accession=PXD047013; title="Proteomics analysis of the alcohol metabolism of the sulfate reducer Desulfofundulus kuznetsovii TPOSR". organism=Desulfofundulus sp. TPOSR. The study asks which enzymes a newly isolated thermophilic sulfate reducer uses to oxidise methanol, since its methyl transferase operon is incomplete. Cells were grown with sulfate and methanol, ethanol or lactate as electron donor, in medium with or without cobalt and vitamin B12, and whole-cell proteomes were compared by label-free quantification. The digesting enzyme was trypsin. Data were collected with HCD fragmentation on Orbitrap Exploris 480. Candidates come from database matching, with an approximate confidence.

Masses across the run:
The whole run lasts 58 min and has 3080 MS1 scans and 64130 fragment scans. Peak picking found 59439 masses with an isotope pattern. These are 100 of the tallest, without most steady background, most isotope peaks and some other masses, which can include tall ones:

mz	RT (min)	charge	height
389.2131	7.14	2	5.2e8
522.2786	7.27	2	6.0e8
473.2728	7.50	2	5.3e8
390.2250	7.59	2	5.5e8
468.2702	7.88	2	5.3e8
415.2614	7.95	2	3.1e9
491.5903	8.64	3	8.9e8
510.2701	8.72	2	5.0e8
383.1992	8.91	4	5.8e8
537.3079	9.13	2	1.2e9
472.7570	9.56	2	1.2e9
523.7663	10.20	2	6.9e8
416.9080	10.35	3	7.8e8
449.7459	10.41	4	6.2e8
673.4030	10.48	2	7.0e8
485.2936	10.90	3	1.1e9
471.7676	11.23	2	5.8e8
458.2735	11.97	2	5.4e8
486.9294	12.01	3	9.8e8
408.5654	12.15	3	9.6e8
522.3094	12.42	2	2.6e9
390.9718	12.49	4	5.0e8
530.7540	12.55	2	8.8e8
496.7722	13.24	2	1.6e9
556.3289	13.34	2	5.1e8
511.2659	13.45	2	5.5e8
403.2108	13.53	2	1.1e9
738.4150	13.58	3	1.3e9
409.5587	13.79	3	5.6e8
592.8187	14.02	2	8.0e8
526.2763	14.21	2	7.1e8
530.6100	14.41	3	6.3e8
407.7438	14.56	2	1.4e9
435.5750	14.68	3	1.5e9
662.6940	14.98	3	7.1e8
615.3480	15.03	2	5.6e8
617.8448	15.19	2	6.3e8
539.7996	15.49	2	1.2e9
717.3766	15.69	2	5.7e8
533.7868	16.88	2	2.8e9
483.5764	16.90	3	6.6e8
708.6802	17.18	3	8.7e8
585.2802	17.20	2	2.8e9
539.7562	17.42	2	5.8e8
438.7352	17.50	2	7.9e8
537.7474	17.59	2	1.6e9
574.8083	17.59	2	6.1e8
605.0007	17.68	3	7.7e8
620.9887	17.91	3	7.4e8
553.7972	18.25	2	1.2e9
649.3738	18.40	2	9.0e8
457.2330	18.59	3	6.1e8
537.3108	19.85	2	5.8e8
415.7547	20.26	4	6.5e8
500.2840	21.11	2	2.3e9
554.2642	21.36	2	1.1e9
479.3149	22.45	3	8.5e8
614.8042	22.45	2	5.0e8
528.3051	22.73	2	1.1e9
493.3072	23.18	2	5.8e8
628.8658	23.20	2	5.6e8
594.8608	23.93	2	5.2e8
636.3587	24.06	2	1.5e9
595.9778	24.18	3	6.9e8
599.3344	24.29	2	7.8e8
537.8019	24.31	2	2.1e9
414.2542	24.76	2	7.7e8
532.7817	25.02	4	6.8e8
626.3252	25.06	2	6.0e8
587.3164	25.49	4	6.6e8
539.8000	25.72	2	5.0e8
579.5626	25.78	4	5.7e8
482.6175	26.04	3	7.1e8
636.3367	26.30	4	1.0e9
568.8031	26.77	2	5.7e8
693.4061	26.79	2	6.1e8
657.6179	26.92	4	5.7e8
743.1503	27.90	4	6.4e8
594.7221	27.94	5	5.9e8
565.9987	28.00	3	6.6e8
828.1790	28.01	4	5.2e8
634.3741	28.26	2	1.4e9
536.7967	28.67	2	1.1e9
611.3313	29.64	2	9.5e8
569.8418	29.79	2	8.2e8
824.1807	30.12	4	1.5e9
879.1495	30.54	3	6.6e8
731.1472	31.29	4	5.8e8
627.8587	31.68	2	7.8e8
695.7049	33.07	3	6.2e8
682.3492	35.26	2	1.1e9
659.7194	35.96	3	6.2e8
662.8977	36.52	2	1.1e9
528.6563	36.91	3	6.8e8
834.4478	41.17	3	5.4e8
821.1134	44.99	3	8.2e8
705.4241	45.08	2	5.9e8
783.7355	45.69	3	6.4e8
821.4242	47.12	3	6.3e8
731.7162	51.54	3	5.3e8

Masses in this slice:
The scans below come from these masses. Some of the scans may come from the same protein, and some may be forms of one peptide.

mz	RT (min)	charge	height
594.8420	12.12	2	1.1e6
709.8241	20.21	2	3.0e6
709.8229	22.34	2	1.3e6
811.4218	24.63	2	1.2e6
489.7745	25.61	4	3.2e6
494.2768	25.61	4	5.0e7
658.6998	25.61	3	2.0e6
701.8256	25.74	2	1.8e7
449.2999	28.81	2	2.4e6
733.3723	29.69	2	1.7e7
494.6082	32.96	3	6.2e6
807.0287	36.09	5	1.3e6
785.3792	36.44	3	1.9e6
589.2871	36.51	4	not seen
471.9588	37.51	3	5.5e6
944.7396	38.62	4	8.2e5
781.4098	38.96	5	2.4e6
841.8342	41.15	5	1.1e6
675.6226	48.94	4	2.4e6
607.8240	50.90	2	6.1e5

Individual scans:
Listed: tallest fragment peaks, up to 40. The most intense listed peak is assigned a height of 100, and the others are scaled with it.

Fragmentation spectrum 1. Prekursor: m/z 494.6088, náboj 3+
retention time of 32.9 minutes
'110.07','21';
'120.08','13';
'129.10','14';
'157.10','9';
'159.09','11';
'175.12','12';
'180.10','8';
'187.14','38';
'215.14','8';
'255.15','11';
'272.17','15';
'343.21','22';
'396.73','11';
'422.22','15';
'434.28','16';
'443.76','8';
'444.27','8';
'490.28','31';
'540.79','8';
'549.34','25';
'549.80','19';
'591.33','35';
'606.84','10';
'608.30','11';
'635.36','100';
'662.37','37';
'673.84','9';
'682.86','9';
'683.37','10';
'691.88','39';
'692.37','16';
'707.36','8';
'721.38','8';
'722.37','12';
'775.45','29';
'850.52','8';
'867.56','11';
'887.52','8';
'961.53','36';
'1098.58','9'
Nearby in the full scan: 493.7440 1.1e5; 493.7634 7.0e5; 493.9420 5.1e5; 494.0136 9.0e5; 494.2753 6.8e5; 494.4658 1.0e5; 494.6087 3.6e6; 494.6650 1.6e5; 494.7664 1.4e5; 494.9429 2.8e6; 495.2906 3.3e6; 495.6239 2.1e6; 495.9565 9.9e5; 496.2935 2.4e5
Putative peptide: VGNIHWLATFAPR 0.99
Annotation:
ion	m/z
imm. H	110.07
imm. F	120.08
a2+	129.10
b2+	157.10
imm. W	159.09
y1+	175.12
y2-NH3+	255.15
y2+	272.17
y3+	343.21
GNIH internal	422.22
y4+	490.28
y9-H2O++	540.79
y9++	549.80
y5+	591.33
y6+	662.37
y12-H2O++	682.86
y12-NH3++	683.37
y12++	691.88
b6+	707.36
y7+	775.45
y8+	961.53
y9+	1098.58

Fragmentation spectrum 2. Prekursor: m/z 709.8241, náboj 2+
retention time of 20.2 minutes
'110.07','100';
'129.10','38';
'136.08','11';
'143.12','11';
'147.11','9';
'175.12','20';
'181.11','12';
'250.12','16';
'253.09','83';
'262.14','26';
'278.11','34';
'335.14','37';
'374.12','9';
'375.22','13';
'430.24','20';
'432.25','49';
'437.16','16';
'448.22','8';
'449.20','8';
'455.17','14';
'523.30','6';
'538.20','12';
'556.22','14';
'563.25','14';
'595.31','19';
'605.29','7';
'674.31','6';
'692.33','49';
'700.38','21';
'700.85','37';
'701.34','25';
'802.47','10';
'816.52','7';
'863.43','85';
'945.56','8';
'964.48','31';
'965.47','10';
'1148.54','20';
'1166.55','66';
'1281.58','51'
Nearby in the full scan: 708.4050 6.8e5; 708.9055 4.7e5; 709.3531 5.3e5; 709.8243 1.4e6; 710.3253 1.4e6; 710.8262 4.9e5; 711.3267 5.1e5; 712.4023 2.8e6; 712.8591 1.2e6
Putative peptide: HDW[+15.9949]TPFVEESR 0.90
Annotation:
ion	m/z
imm. H	110.07
y1+	175.12
b2+	253.09
b3-H2O+	437.16
b3+	455.17
b4-H2O+	538.20
b4+	556.22
y7+	863.43
y8+	964.48
y9-H2O+	1148.54
y9+	1166.55
y10+	1281.58

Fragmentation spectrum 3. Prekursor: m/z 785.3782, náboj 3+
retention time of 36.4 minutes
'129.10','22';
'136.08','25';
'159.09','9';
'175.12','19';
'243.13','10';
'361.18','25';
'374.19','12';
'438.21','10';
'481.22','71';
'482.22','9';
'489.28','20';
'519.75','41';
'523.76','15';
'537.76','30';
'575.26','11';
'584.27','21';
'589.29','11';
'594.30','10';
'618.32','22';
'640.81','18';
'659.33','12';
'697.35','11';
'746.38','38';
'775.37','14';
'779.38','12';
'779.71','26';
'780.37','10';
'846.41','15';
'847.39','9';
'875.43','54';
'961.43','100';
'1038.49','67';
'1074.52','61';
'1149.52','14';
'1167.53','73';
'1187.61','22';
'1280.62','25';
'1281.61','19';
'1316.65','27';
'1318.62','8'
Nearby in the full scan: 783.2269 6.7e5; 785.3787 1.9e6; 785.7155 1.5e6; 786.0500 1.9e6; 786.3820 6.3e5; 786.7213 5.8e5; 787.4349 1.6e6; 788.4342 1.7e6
Putative peptide: NGRNFWADLLEYEQEKGER 0.99
Annotation:
ion	m/z
imm. Y	136.08
imm. W	159.09
y1+	175.12
LE internal	243.13
y3+	361.18
y7++	438.21
b8++	481.22
y4+	489.28
y8++	519.75
b9++	537.76
y9-H2O++	575.26
y9++	584.27
b5+	589.29
b10++	594.30
y5+	618.32
y10++	640.81
y11++	697.35
y6+	746.38
b6+	775.37
precursor-H2O+++	779.38
precursor-NH3+++	779.71
b7+	846.41
y7+	875.43
b8+	961.43
y8+	1038.49
b9+	1074.52
y9-H2O+	1149.52
y9+	1167.53
b10+	1187.61
y10+	1280.62
b11+	1316.65

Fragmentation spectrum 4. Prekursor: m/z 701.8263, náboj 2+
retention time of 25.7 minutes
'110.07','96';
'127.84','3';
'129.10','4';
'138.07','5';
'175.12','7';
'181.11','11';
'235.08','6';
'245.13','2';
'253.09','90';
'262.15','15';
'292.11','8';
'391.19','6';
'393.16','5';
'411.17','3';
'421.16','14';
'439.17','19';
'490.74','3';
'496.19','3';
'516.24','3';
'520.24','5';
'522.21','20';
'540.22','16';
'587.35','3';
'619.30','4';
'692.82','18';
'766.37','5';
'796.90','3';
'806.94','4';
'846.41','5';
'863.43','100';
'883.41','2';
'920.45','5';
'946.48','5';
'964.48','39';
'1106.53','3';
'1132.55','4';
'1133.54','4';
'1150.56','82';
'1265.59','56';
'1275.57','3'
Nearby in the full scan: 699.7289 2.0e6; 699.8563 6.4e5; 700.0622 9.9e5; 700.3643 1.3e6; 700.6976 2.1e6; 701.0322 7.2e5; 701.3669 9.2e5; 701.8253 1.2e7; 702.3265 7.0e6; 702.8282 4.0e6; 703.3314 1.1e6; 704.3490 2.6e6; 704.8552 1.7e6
Relative to scan 2, the neutral mass is about 16.00 Da lighter. Recurring here: that scan's b2+, y1+, y7+ and y8+. Shifted by that mass: that scan's b3+ to 439.17, b4+ to 540.22, y9+ to 1150.56, y10+ to 1265.59.
Putative peptide: HDWTPFVEESR 0.99
Annotation:
ion	m/z
imm. H	110.07
y1+	175.12
b2-H2O+	235.08
y2-NH3+	245.13
b2+	253.09
y2+	262.15
y3+	391.19
b3-H2O+	421.16
b3+	439.17
y4+	520.24
b4-H2O+	522.21
b4+	540.22
y5+	619.30
precursor-H2O++	692.82
y6+	766.37
y7-NH3+	846.41
y7+	863.43
b7+	883.41
y8+	964.48
y9-H2O+	1132.55
y9-NH3+	1133.54
y9+	1150.56
y10+	1265.59

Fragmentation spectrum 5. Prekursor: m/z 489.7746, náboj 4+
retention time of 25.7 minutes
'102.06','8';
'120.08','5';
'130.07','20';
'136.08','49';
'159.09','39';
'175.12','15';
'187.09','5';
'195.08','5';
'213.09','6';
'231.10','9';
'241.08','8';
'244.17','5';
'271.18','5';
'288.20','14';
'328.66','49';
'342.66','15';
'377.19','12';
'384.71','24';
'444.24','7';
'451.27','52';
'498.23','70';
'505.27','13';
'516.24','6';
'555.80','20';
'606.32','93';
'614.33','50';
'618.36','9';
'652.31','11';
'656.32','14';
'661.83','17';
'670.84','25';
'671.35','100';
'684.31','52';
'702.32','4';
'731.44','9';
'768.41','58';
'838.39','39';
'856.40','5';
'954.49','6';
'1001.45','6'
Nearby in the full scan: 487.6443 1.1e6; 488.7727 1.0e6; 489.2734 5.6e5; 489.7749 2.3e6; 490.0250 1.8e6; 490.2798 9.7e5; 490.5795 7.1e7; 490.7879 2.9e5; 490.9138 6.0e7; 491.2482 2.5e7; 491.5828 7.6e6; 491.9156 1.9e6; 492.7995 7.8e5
Putative peptide: unidentified

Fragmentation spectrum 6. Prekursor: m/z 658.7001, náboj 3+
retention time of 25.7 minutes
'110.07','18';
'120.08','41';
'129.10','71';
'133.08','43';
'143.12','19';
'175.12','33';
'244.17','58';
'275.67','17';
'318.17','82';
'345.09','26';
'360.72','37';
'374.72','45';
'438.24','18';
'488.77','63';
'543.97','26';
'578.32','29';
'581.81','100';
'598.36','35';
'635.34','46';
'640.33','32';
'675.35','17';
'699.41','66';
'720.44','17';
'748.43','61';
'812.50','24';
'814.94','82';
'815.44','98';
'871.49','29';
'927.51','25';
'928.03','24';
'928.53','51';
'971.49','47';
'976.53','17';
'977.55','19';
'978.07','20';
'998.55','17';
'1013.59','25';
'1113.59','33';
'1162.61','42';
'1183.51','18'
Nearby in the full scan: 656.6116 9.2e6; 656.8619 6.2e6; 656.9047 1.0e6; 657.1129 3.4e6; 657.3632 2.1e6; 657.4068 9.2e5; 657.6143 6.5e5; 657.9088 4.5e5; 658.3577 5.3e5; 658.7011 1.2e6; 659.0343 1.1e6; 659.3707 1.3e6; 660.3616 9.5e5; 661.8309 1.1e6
Putative peptide: RGHQVGILDADITGPSIPK 0.99
Annotation:
ion	m/z
imm. H	110.07
y1-H2O+	129.10
y2+	244.17
b6++	318.17
b7++	374.72
b9++	488.77
b5+	578.32
b11++	581.81
y6+	598.36
b6+	635.34
y7+	699.41
b7+	748.43
y8+	812.50
y9+	927.51
b9+	976.53
y10+	998.55
y11+	1113.59
b11+	1162.61

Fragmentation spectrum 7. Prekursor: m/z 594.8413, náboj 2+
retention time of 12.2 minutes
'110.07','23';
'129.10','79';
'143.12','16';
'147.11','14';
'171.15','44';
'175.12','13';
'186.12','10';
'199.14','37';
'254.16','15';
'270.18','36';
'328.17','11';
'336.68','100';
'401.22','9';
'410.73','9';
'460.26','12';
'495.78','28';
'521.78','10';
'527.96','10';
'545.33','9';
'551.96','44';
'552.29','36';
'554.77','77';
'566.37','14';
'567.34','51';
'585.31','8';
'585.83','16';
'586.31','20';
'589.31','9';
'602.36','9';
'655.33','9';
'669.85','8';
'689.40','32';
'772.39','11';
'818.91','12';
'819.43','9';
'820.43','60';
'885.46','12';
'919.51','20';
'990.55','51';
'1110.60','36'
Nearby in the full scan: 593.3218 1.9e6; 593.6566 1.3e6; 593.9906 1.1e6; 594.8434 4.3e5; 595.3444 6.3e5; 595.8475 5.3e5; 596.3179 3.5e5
Putative peptide: VVAVMSGKGGVGK 0.90
Annotation:
ion	m/z
y1-H2O+	129.10
y1+	147.11
a2+	171.15
y2-H2O+	186.12
b2+	199.14
b3+	270.18
y8-NH3++	336.68
y9++	410.73
y10++	460.26
y11++	495.78
b12++	521.78
y7+	602.36
y8+	689.40
y9+	820.43
y10+	919.51
y11+	990.55

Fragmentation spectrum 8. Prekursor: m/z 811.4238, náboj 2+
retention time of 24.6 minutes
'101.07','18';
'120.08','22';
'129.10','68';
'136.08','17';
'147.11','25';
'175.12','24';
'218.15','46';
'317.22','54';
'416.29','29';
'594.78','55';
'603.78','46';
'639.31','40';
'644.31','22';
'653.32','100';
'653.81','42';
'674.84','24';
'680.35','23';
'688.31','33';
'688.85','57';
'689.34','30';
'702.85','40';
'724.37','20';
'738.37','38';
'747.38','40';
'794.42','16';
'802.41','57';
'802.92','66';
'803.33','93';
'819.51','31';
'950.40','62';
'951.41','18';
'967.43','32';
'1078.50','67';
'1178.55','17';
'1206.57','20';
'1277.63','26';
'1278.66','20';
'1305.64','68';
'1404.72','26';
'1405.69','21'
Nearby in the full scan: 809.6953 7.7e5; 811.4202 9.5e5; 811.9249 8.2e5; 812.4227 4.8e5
Putative peptide: RDTWEDFKQVVAK 0.99
Annotation:
ion	m/z
imm. Q	101.07
imm. F	120.08
y1-H2O+	129.10
y1+	147.11
y2+	218.15
y3+	317.22
y4+	416.29
b9-H2O++	594.78
b9++	603.78
b10-H2O++	644.31
b10++	653.32
b5+	688.31
b11++	702.85
y12-H2O++	724.37
b12++	738.37
precursor-H2O++	802.41
precursor-NH3++	802.92
b6+	803.33
y7+	819.51
b7+	950.40
b8+	1078.50
b9+	1206.57
a10+	1277.63
b10+	1305.64

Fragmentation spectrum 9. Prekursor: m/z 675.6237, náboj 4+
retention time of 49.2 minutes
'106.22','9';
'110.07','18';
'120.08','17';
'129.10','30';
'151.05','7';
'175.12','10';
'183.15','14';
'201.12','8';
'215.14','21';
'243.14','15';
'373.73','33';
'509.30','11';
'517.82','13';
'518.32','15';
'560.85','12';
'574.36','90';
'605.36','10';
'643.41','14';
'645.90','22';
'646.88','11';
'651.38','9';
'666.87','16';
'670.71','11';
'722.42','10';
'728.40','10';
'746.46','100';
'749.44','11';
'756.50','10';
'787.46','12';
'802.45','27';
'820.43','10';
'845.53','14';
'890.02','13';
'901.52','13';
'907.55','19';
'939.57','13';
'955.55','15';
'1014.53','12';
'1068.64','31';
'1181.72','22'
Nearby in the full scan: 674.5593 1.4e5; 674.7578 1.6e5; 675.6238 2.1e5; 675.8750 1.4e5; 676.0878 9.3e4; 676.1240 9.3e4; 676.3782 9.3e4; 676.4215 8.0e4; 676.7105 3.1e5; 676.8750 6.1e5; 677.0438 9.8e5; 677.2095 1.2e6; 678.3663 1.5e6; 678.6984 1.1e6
Putative peptide: not identified

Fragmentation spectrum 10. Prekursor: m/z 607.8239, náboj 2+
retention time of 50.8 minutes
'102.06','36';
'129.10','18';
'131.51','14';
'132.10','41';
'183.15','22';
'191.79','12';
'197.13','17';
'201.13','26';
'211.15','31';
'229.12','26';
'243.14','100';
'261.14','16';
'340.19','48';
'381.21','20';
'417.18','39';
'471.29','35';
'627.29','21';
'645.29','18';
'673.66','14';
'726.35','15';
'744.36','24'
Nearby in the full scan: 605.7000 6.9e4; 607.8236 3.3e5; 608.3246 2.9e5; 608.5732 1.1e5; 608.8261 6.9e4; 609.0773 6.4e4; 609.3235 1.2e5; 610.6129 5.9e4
Putative peptide: no confident match

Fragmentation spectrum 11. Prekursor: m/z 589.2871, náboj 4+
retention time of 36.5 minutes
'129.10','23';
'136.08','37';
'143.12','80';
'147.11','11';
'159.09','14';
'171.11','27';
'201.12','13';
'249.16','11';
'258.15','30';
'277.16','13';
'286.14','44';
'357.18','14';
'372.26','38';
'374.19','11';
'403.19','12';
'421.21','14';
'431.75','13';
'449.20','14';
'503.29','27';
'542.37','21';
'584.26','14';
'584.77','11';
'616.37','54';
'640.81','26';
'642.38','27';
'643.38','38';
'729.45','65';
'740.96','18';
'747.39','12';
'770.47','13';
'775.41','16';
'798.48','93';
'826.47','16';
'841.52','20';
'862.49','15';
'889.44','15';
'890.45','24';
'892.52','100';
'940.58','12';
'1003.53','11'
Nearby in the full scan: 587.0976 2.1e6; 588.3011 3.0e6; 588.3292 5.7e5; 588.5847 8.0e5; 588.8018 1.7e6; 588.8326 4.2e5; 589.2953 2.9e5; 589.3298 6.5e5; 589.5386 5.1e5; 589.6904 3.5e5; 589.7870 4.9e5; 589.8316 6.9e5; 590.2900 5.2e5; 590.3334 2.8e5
Putative peptide: NGRNFWADLLEYEQEKGER 0.60; anything else 0.40
Annotation:
ion	m/z
imm. Y	136.08
imm. W	159.09
b5-H2O++	286.14
y9++	584.26
precursor-H2O++++	584.77
y10++	640.81

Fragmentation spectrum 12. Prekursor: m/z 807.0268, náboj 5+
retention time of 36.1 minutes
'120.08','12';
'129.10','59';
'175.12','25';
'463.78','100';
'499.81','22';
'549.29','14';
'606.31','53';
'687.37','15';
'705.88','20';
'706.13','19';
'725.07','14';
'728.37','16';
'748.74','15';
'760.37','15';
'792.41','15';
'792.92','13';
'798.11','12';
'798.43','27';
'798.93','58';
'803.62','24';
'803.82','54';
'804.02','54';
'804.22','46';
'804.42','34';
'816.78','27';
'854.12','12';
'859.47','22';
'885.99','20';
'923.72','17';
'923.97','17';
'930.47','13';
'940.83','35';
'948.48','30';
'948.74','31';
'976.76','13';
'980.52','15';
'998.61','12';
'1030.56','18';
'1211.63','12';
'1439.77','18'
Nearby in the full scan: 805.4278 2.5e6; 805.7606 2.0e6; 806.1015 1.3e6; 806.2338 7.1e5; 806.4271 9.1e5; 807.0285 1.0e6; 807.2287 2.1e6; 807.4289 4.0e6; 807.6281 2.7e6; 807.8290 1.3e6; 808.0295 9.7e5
Putative peptide: KIVNETQFHNPFQGFALTSTPSEIRFDPLTGQRVR 0.90
Annotation:
ion	m/z
imm. F	120.08
y1+	175.12
y8++	463.78
b9++	549.29
b10++	606.31
y18+++	687.37
y19+++	725.07
b12++	728.37
y20+++	748.74
b13++	792.41
precursor-NH3^5	803.62
precursor-NH3^5 iso1	803.82
precursor-NH3^5 iso2	804.02
precursor-NH3^5 iso3	804.22
y22+++	816.78
y23+++	859.47
y15++	885.99
y25+++	940.83
b25+++	948.48
y18++	1030.56
b10+	1211.63

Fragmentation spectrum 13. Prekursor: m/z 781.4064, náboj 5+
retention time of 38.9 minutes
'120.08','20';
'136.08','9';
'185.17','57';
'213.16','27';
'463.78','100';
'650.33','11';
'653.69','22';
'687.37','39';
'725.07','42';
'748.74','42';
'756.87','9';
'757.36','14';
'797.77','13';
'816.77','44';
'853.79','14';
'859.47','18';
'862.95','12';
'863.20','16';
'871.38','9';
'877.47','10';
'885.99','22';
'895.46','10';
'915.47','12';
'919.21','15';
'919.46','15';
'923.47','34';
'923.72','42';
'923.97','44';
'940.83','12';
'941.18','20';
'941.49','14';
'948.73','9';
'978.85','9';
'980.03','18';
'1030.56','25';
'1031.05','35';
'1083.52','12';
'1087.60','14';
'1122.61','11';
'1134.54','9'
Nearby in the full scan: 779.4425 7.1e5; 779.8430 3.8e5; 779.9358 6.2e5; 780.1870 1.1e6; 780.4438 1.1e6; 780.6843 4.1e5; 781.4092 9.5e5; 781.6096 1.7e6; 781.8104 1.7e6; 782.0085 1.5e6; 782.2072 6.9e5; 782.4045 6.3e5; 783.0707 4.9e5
Compared with scan 12, this peptide measures about 128.10 Da lighter. Recurring here: scan 12's y15++, y18++, y18+++, y19+++, y20+++, y22+++, y23+++ and y25+++. Shifted by that mass: that scan's b10+ to 1083.52 (b9+ here).
Putative peptide: IVNETQFHNPFQGFALTSTPSEIRFDPLTGQRVR 0.90
Annotation:
ion	m/z
imm. F	120.08
a2+	185.17
b2+	213.16
y8++	463.78
y17+++	653.69
y18+++	687.37
y19+++	725.07
y20+++	748.74
b13++	756.87
y21+++	797.77
y22+++	816.77
y23+++	859.47
y15-NH3++	877.47
y15++	885.99
y25+++	940.83
y26+++	978.85
y17++	980.03
y18++	1030.56
y18++ iso1	1031.05
b9+	1083.52
y20++	1122.61

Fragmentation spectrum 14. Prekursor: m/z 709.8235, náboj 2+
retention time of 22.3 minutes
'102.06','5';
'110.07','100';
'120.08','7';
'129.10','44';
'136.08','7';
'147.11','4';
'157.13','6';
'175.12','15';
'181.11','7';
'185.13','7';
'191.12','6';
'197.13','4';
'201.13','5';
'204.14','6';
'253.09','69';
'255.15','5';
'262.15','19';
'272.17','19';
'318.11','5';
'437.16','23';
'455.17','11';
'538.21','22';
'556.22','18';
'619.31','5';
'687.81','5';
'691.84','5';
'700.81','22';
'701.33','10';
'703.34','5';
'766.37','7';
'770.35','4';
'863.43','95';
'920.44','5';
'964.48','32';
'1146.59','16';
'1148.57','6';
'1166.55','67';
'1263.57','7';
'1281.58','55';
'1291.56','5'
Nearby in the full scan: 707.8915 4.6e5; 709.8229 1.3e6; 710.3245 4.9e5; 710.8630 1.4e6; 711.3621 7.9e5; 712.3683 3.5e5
The same precursor as scan 2, but 2 min later. Recurring here: scan 2's b2+, b3+, b4+, y1+, y7+, y8+, y9+ and y10+.
Putative peptide: HDW[+15.9949]TPFVEESR 0.90
Annotation:
ion	m/z
imm. E	102.06
imm. H	110.07
imm. F	120.08
y1+	175.12
b2+	253.09
y2+	262.15
DW[+15.9949] internal	318.11
b3-H2O+	437.16
b3+	455.17
b4-H2O+	538.21
b4+	556.22
y5+	619.31
precursor-H2O++	700.81
y6+	766.37
y7+	863.43
y8+	964.48
y9+	1166.55
y10-H2O+	1263.57
y10+	1281.58

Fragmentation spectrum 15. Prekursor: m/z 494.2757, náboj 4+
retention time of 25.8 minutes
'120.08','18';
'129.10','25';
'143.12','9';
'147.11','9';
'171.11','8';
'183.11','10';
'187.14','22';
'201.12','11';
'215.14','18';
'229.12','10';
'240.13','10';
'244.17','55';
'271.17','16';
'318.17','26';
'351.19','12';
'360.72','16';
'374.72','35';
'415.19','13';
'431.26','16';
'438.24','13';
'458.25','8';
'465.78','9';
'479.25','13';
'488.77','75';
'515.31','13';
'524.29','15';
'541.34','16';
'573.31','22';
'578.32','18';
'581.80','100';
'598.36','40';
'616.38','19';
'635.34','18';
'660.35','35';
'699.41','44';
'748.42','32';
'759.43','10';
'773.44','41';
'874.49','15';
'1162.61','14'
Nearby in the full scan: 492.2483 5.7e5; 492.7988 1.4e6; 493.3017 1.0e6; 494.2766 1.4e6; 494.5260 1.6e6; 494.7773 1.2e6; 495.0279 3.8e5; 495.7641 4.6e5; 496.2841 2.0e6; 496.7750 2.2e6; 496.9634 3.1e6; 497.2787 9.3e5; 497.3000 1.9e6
Same neutral mass as scan 6, at another charge and at about the same time. Recurring here: that scan's b7+, b7++, b9++, b11+, b11++, y2+, y6+ and y7+.
Putative peptide: RGHQVGILDADITGPSIPK 0.99
Annotation:
ion	m/z
y1-H2O+	129.10
GI-CO internal	143.12
y1+	147.11
GI internal	171.11
SI-H2O internal	183.11
IT-CO internal	187.14
SI internal	201.12
IT internal	215.14
LD internal	229.12
b4++	240.13
y2+	244.17
y5++	271.17
b6++	318.17
b3+	351.19
b7++	374.72
LDAD internal	415.19
b8++	431.26
b4+	479.25
b9++	488.77
b10++	524.29
y5+	541.34
b5+	578.32
b11++	581.80
y6+	598.36
b6+	635.34
y7+	699.41
b7+	748.42
b11+	1162.61

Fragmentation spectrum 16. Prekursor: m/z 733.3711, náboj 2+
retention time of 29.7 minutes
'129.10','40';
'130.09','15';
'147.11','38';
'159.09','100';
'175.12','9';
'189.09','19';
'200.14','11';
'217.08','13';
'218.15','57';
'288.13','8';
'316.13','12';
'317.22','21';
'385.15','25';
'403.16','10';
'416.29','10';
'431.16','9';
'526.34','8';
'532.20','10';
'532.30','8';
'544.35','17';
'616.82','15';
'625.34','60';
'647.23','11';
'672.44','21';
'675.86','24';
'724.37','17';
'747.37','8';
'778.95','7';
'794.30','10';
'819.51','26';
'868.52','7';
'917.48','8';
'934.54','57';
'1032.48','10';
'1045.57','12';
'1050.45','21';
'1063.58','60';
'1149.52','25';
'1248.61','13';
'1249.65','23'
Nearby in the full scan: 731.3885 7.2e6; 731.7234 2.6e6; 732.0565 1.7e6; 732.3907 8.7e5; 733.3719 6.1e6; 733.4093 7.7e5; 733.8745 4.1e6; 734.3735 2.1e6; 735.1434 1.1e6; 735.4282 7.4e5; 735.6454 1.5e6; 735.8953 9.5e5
Compared with scan 8, this peptide measures about 156.11 Da lighter. Shared peaks include scan 8's y1+, y2+, y3+, y4+ and y7+. Shifted by that mass: scan 8's b5+ to 532.20 (b4+ here), b6+ to 647.23 (b5+ here), b7+ to 794.30 (b6+ here), b9+ to 1050.45 (b8+ here), b10+ to 1149.52 (b9+ here).
Putative peptide: DTWEDFKQVVAK 0.99
Annotation:
ion	m/z
y1-H2O+	129.10
y1-NH3+	130.09
y1+	147.11
imm. W	159.09
a2+	189.09
y2-H2O+	200.14
b2+	217.08
y2+	218.15
TW internal	288.13
WE internal	316.13
y3+	317.22
b3-H2O+	385.15
b3+	403.16
y4+	416.29
WED internal	431.16
b4+	532.20
y9++	532.30
y5+	544.35
y10-NH3++	616.82
y10++	625.34
b5+	647.23
y6+	672.44
y11++	675.86
precursor-H2O++	724.37
b6+	794.30
y7+	819.51
y8+	934.54
y9-H2O+	1045.57
b8+	1050.45
y9+	1063.58
b9+	1149.52

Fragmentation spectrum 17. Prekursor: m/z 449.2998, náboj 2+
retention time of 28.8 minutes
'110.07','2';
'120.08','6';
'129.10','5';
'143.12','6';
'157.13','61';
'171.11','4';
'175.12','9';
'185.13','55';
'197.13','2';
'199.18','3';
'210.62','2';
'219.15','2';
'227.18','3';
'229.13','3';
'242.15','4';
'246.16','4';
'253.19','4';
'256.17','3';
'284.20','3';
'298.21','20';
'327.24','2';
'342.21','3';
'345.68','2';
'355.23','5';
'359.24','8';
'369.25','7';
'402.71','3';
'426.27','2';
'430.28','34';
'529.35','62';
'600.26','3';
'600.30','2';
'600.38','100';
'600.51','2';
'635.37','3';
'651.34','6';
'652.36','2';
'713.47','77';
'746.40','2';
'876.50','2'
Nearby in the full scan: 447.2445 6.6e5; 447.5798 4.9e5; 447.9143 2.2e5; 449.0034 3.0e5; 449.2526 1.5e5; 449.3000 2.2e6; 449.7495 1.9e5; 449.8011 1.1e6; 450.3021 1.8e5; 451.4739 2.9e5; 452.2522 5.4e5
Putative peptide: ALLAVALAR 0.99
Annotation:
ion	m/z
AV-CO internal	143.12
a2+	157.13
AV internal	171.11
y1+	175.12
b2+	185.13
LL-CO internal	199.18
LL internal	227.18
y2-NH3+	229.13
AVA internal	242.15
y2+	246.16
ALA internal	256.17
LAV internal	284.20
b3+	298.21
y3-NH3+	342.21
LAVA internal	355.23
y3+	359.24
b4+	369.25
y4+	430.28
y5+	529.35
y6+	600.38
y7+	713.47

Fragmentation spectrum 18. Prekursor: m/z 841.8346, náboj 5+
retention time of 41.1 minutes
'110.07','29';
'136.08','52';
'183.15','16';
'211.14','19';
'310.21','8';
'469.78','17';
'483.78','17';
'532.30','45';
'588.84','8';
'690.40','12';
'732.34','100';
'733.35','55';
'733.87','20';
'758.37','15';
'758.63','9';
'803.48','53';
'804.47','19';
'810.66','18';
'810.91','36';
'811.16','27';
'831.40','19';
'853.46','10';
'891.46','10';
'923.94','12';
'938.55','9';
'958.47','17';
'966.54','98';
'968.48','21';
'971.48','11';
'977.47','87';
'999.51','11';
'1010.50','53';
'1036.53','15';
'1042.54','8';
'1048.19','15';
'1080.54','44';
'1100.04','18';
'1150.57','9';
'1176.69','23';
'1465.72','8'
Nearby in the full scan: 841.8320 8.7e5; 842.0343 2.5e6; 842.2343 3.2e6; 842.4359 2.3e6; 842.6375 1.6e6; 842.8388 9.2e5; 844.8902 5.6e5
Putative peptide: IVGRYTIYPLVGSDFSHLQVLHDEPWTLHVPEEMAR 0.90
Annotation:
ion	m/z
imm. H	110.07
imm. Y	136.08
PL-CO internal	183.15
PL internal	211.14
PLV internal	310.21
b8++	483.78
b9++	532.30
b10++	588.84
b6+	690.40
y6+	732.34
b7+	803.48
y7+	831.40
y15++	923.94
a8+	938.55
y24+++	958.47
b8+	966.54
y16-H2O++	971.48
y25+++	977.47
y26+++	1010.50
y27+++	1048.19
y28+++	1080.54
y19++	1150.57
b10+	1176.69
y12+	1465.72

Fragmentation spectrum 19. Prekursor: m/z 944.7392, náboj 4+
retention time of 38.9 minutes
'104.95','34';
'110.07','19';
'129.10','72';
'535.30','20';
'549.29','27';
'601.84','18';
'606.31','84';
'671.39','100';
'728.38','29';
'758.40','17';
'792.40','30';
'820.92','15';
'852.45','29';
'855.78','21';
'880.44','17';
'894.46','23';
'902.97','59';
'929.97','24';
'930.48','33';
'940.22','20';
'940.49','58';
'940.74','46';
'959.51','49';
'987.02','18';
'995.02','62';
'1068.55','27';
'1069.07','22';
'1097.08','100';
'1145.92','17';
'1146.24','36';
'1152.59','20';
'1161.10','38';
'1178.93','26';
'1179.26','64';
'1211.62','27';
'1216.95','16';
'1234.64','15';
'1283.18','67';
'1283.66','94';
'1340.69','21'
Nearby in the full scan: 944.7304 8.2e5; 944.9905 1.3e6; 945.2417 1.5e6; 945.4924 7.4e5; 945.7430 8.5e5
Compared with scan 12, this peptide measures about 255.17 Da lighter. Recurring here: that scan's b9++, b10+, b10++, b12++ and b13++. Moved by the same mass, divided by the ion's charge: that scan's y15++ to 758.40 (y13++ here), y18++ to 902.97 (y16++ here), y25+++ to 855.78 (y23+++ here).
Putative peptide: KIVNETQFHNPFQGFALTSTPSEIRFDPLTGQR 0.90
Annotation:
ion	m/z
imm. H	110.07
b9++	549.29
y10++	601.84
b10++	606.31
y6+	671.39
b12++	728.38
y13++	758.40
b13++	792.40
b14++	820.92
y15++	852.45
y23+++	855.78
b15++	894.46
y16++	902.97
b16++	929.97
b16++ iso1	930.48
precursor-H2O++++	940.22
precursor-NH3++++	940.49
precursor-NH3++++ iso1	940.74
y17++	959.51
y18++	995.02
y19++	1068.55
y20++	1097.08
y21-NH3++	1152.59
y21++	1161.10
y31+++	1178.93
y31+++ iso1	1179.26
b10+	1211.62
y22++	1234.64
y23++	1283.18

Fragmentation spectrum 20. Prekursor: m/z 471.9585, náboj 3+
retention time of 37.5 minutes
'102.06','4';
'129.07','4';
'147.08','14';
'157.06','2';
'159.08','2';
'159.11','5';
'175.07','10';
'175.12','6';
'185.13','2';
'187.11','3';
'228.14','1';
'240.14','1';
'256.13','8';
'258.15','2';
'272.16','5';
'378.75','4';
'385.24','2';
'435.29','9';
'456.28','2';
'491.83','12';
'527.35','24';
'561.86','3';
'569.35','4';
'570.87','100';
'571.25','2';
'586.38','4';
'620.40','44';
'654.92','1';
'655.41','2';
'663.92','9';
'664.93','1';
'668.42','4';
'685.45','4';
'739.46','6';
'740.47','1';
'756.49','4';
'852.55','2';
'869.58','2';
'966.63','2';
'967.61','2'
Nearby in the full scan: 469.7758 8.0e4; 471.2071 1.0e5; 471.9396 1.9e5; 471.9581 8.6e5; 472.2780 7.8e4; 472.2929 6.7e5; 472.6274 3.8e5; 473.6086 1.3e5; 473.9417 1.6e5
Putative peptide: SSVSALLAVALARR 0.99
Annotation:
ion	m/z
a2+	147.08
b2-H2O+	157.06
SA internal	159.08
SV-CO internal	159.11
b2+	175.07
y1+	175.12
AL internal	185.13
SV internal	187.11
VSA-H2O internal	240.14
b3-H2O+	256.13
VSA internal	258.15
SAL internal	272.16
y7++	378.75
SALL internal	385.24
y8++	435.29
y9++	491.83
y10++	527.35
y11-H2O++	561.86
y5-NH3+	569.35
y11++	570.87
y5+	586.38
y12++	620.40
y13-H2O++	654.92
y13-NH3++	655.41
y13++	663.92
y6-NH3+	668.42
y6+	685.45
y7-NH3+	739.46
y7+	756.49
y8-NH3+	852.55
y8+	869.58

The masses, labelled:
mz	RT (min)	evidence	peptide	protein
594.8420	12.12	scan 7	VVAVMSGKGGVGK	Iron-sulfur cluster carrier protein (A0A1M6I8I4)
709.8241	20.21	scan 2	HDW[+15.9949]TPFVEESR	Galactose-1-phosphate uridylyltransferase (A0A1M6DGM1)
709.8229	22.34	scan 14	HDW[+15.9949]TPFVEESR	Galactose-1-phosphate uridylyltransferase (A0A1M6DGM1)
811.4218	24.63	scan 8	RDTWEDFKQVVAK	Type-4 uracil-DNA glycosylase (A0A6N7IVF1)
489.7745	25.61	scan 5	not assigned	-
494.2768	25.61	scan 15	RGHQVGILDADITGPSIPK	Iron-sulfur cluster carrier protein (A0A1M6I8I4)
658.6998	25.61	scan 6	RGHQVGILDADITGPSIPK	Iron-sulfur cluster carrier protein (A0A1M6I8I4)
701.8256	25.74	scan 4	HDWTPFVEESR	Galactose-1-phosphate uridylyltransferase (A0A1M6DGM1)
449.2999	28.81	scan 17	ALLAVALAR	Iron-sulfur cluster carrier protein (A0A1M6I8I4)
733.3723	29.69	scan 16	DTWEDFKQVVAK	Type-4 uracil-DNA glycosylase (A0A6N7IVF1)
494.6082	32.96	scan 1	VGNIHWLATFAPR	Galactose-1-phosphate uridylyltransferase (A0A1M6DGM1)
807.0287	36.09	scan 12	KIVNETQFHNPFQGFALTSTPSEIRFDPLTGQRVR	Galactose-1-phosphate uridylyltransferase (A0A1M6DGM1)
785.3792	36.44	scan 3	NGRNFWADLLEYEQEKGER	Galactose-1-phosphate uridylyltransferase (A0A1M6DGM1)
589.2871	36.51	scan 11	NGRNFWADLLEYEQEKGER (uncertain)	Galactose-1-phosphate uridylyltransferase (A0A1M6DGM1), if the peptide is right
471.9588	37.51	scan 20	SSVSALLAVALARR	Iron-sulfur cluster carrier protein (A0A1M6I8I4)
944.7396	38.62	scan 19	KIVNETQFHNPFQGFALTSTPSEIRFDPLTGQR	Galactose-1-phosphate uridylyltransferase (A0A1M6DGM1)
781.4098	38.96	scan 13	IVNETQFHNPFQGFALTSTPSEIRFDPLTGQRVR	Galactose-1-phosphate uridylyltransferase (A0A1M6DGM1)
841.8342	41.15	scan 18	IVGRYTIYPLVGSDFSHLQVLHDEPWTLHVPEEMAR	Galactose-1-phosphate uridylyltransferase (A0A1M6DGM1)
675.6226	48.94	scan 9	not assigned	-
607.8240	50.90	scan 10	not assigned	-

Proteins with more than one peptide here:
- Scans 1, 2, 3, 4, 12, 13, 14, 18 and 19: 7 peptides of Galactose-1-phosphate uridylyltransferase (SAMN02745219_00899, A0A1M6DGM1, Desulfofundulus thermosubterraneus). These scans cover residues 7-41, 53-63, 200-218, 223-235 and 300-335 of its 342 residues. Scan 11 may belong here too.
- Scans 6, 7, 15, 17 and 20: 4 peptides of Iron-sulfur cluster carrier protein (SAMN02745219_02247, A0A1M6I8I4, Desulfofundulus thermosubterraneus). These scans cover residues 41-85 of its 293 residues.
- Scans 8 and 16: 2 peptides of Type-4 uracil-DNA glycosylase (GFC01_14770, A0A6N7IVF1, Desulfofundulus thermobenzoicus). These scans cover residues 186-198 of its 212 residues.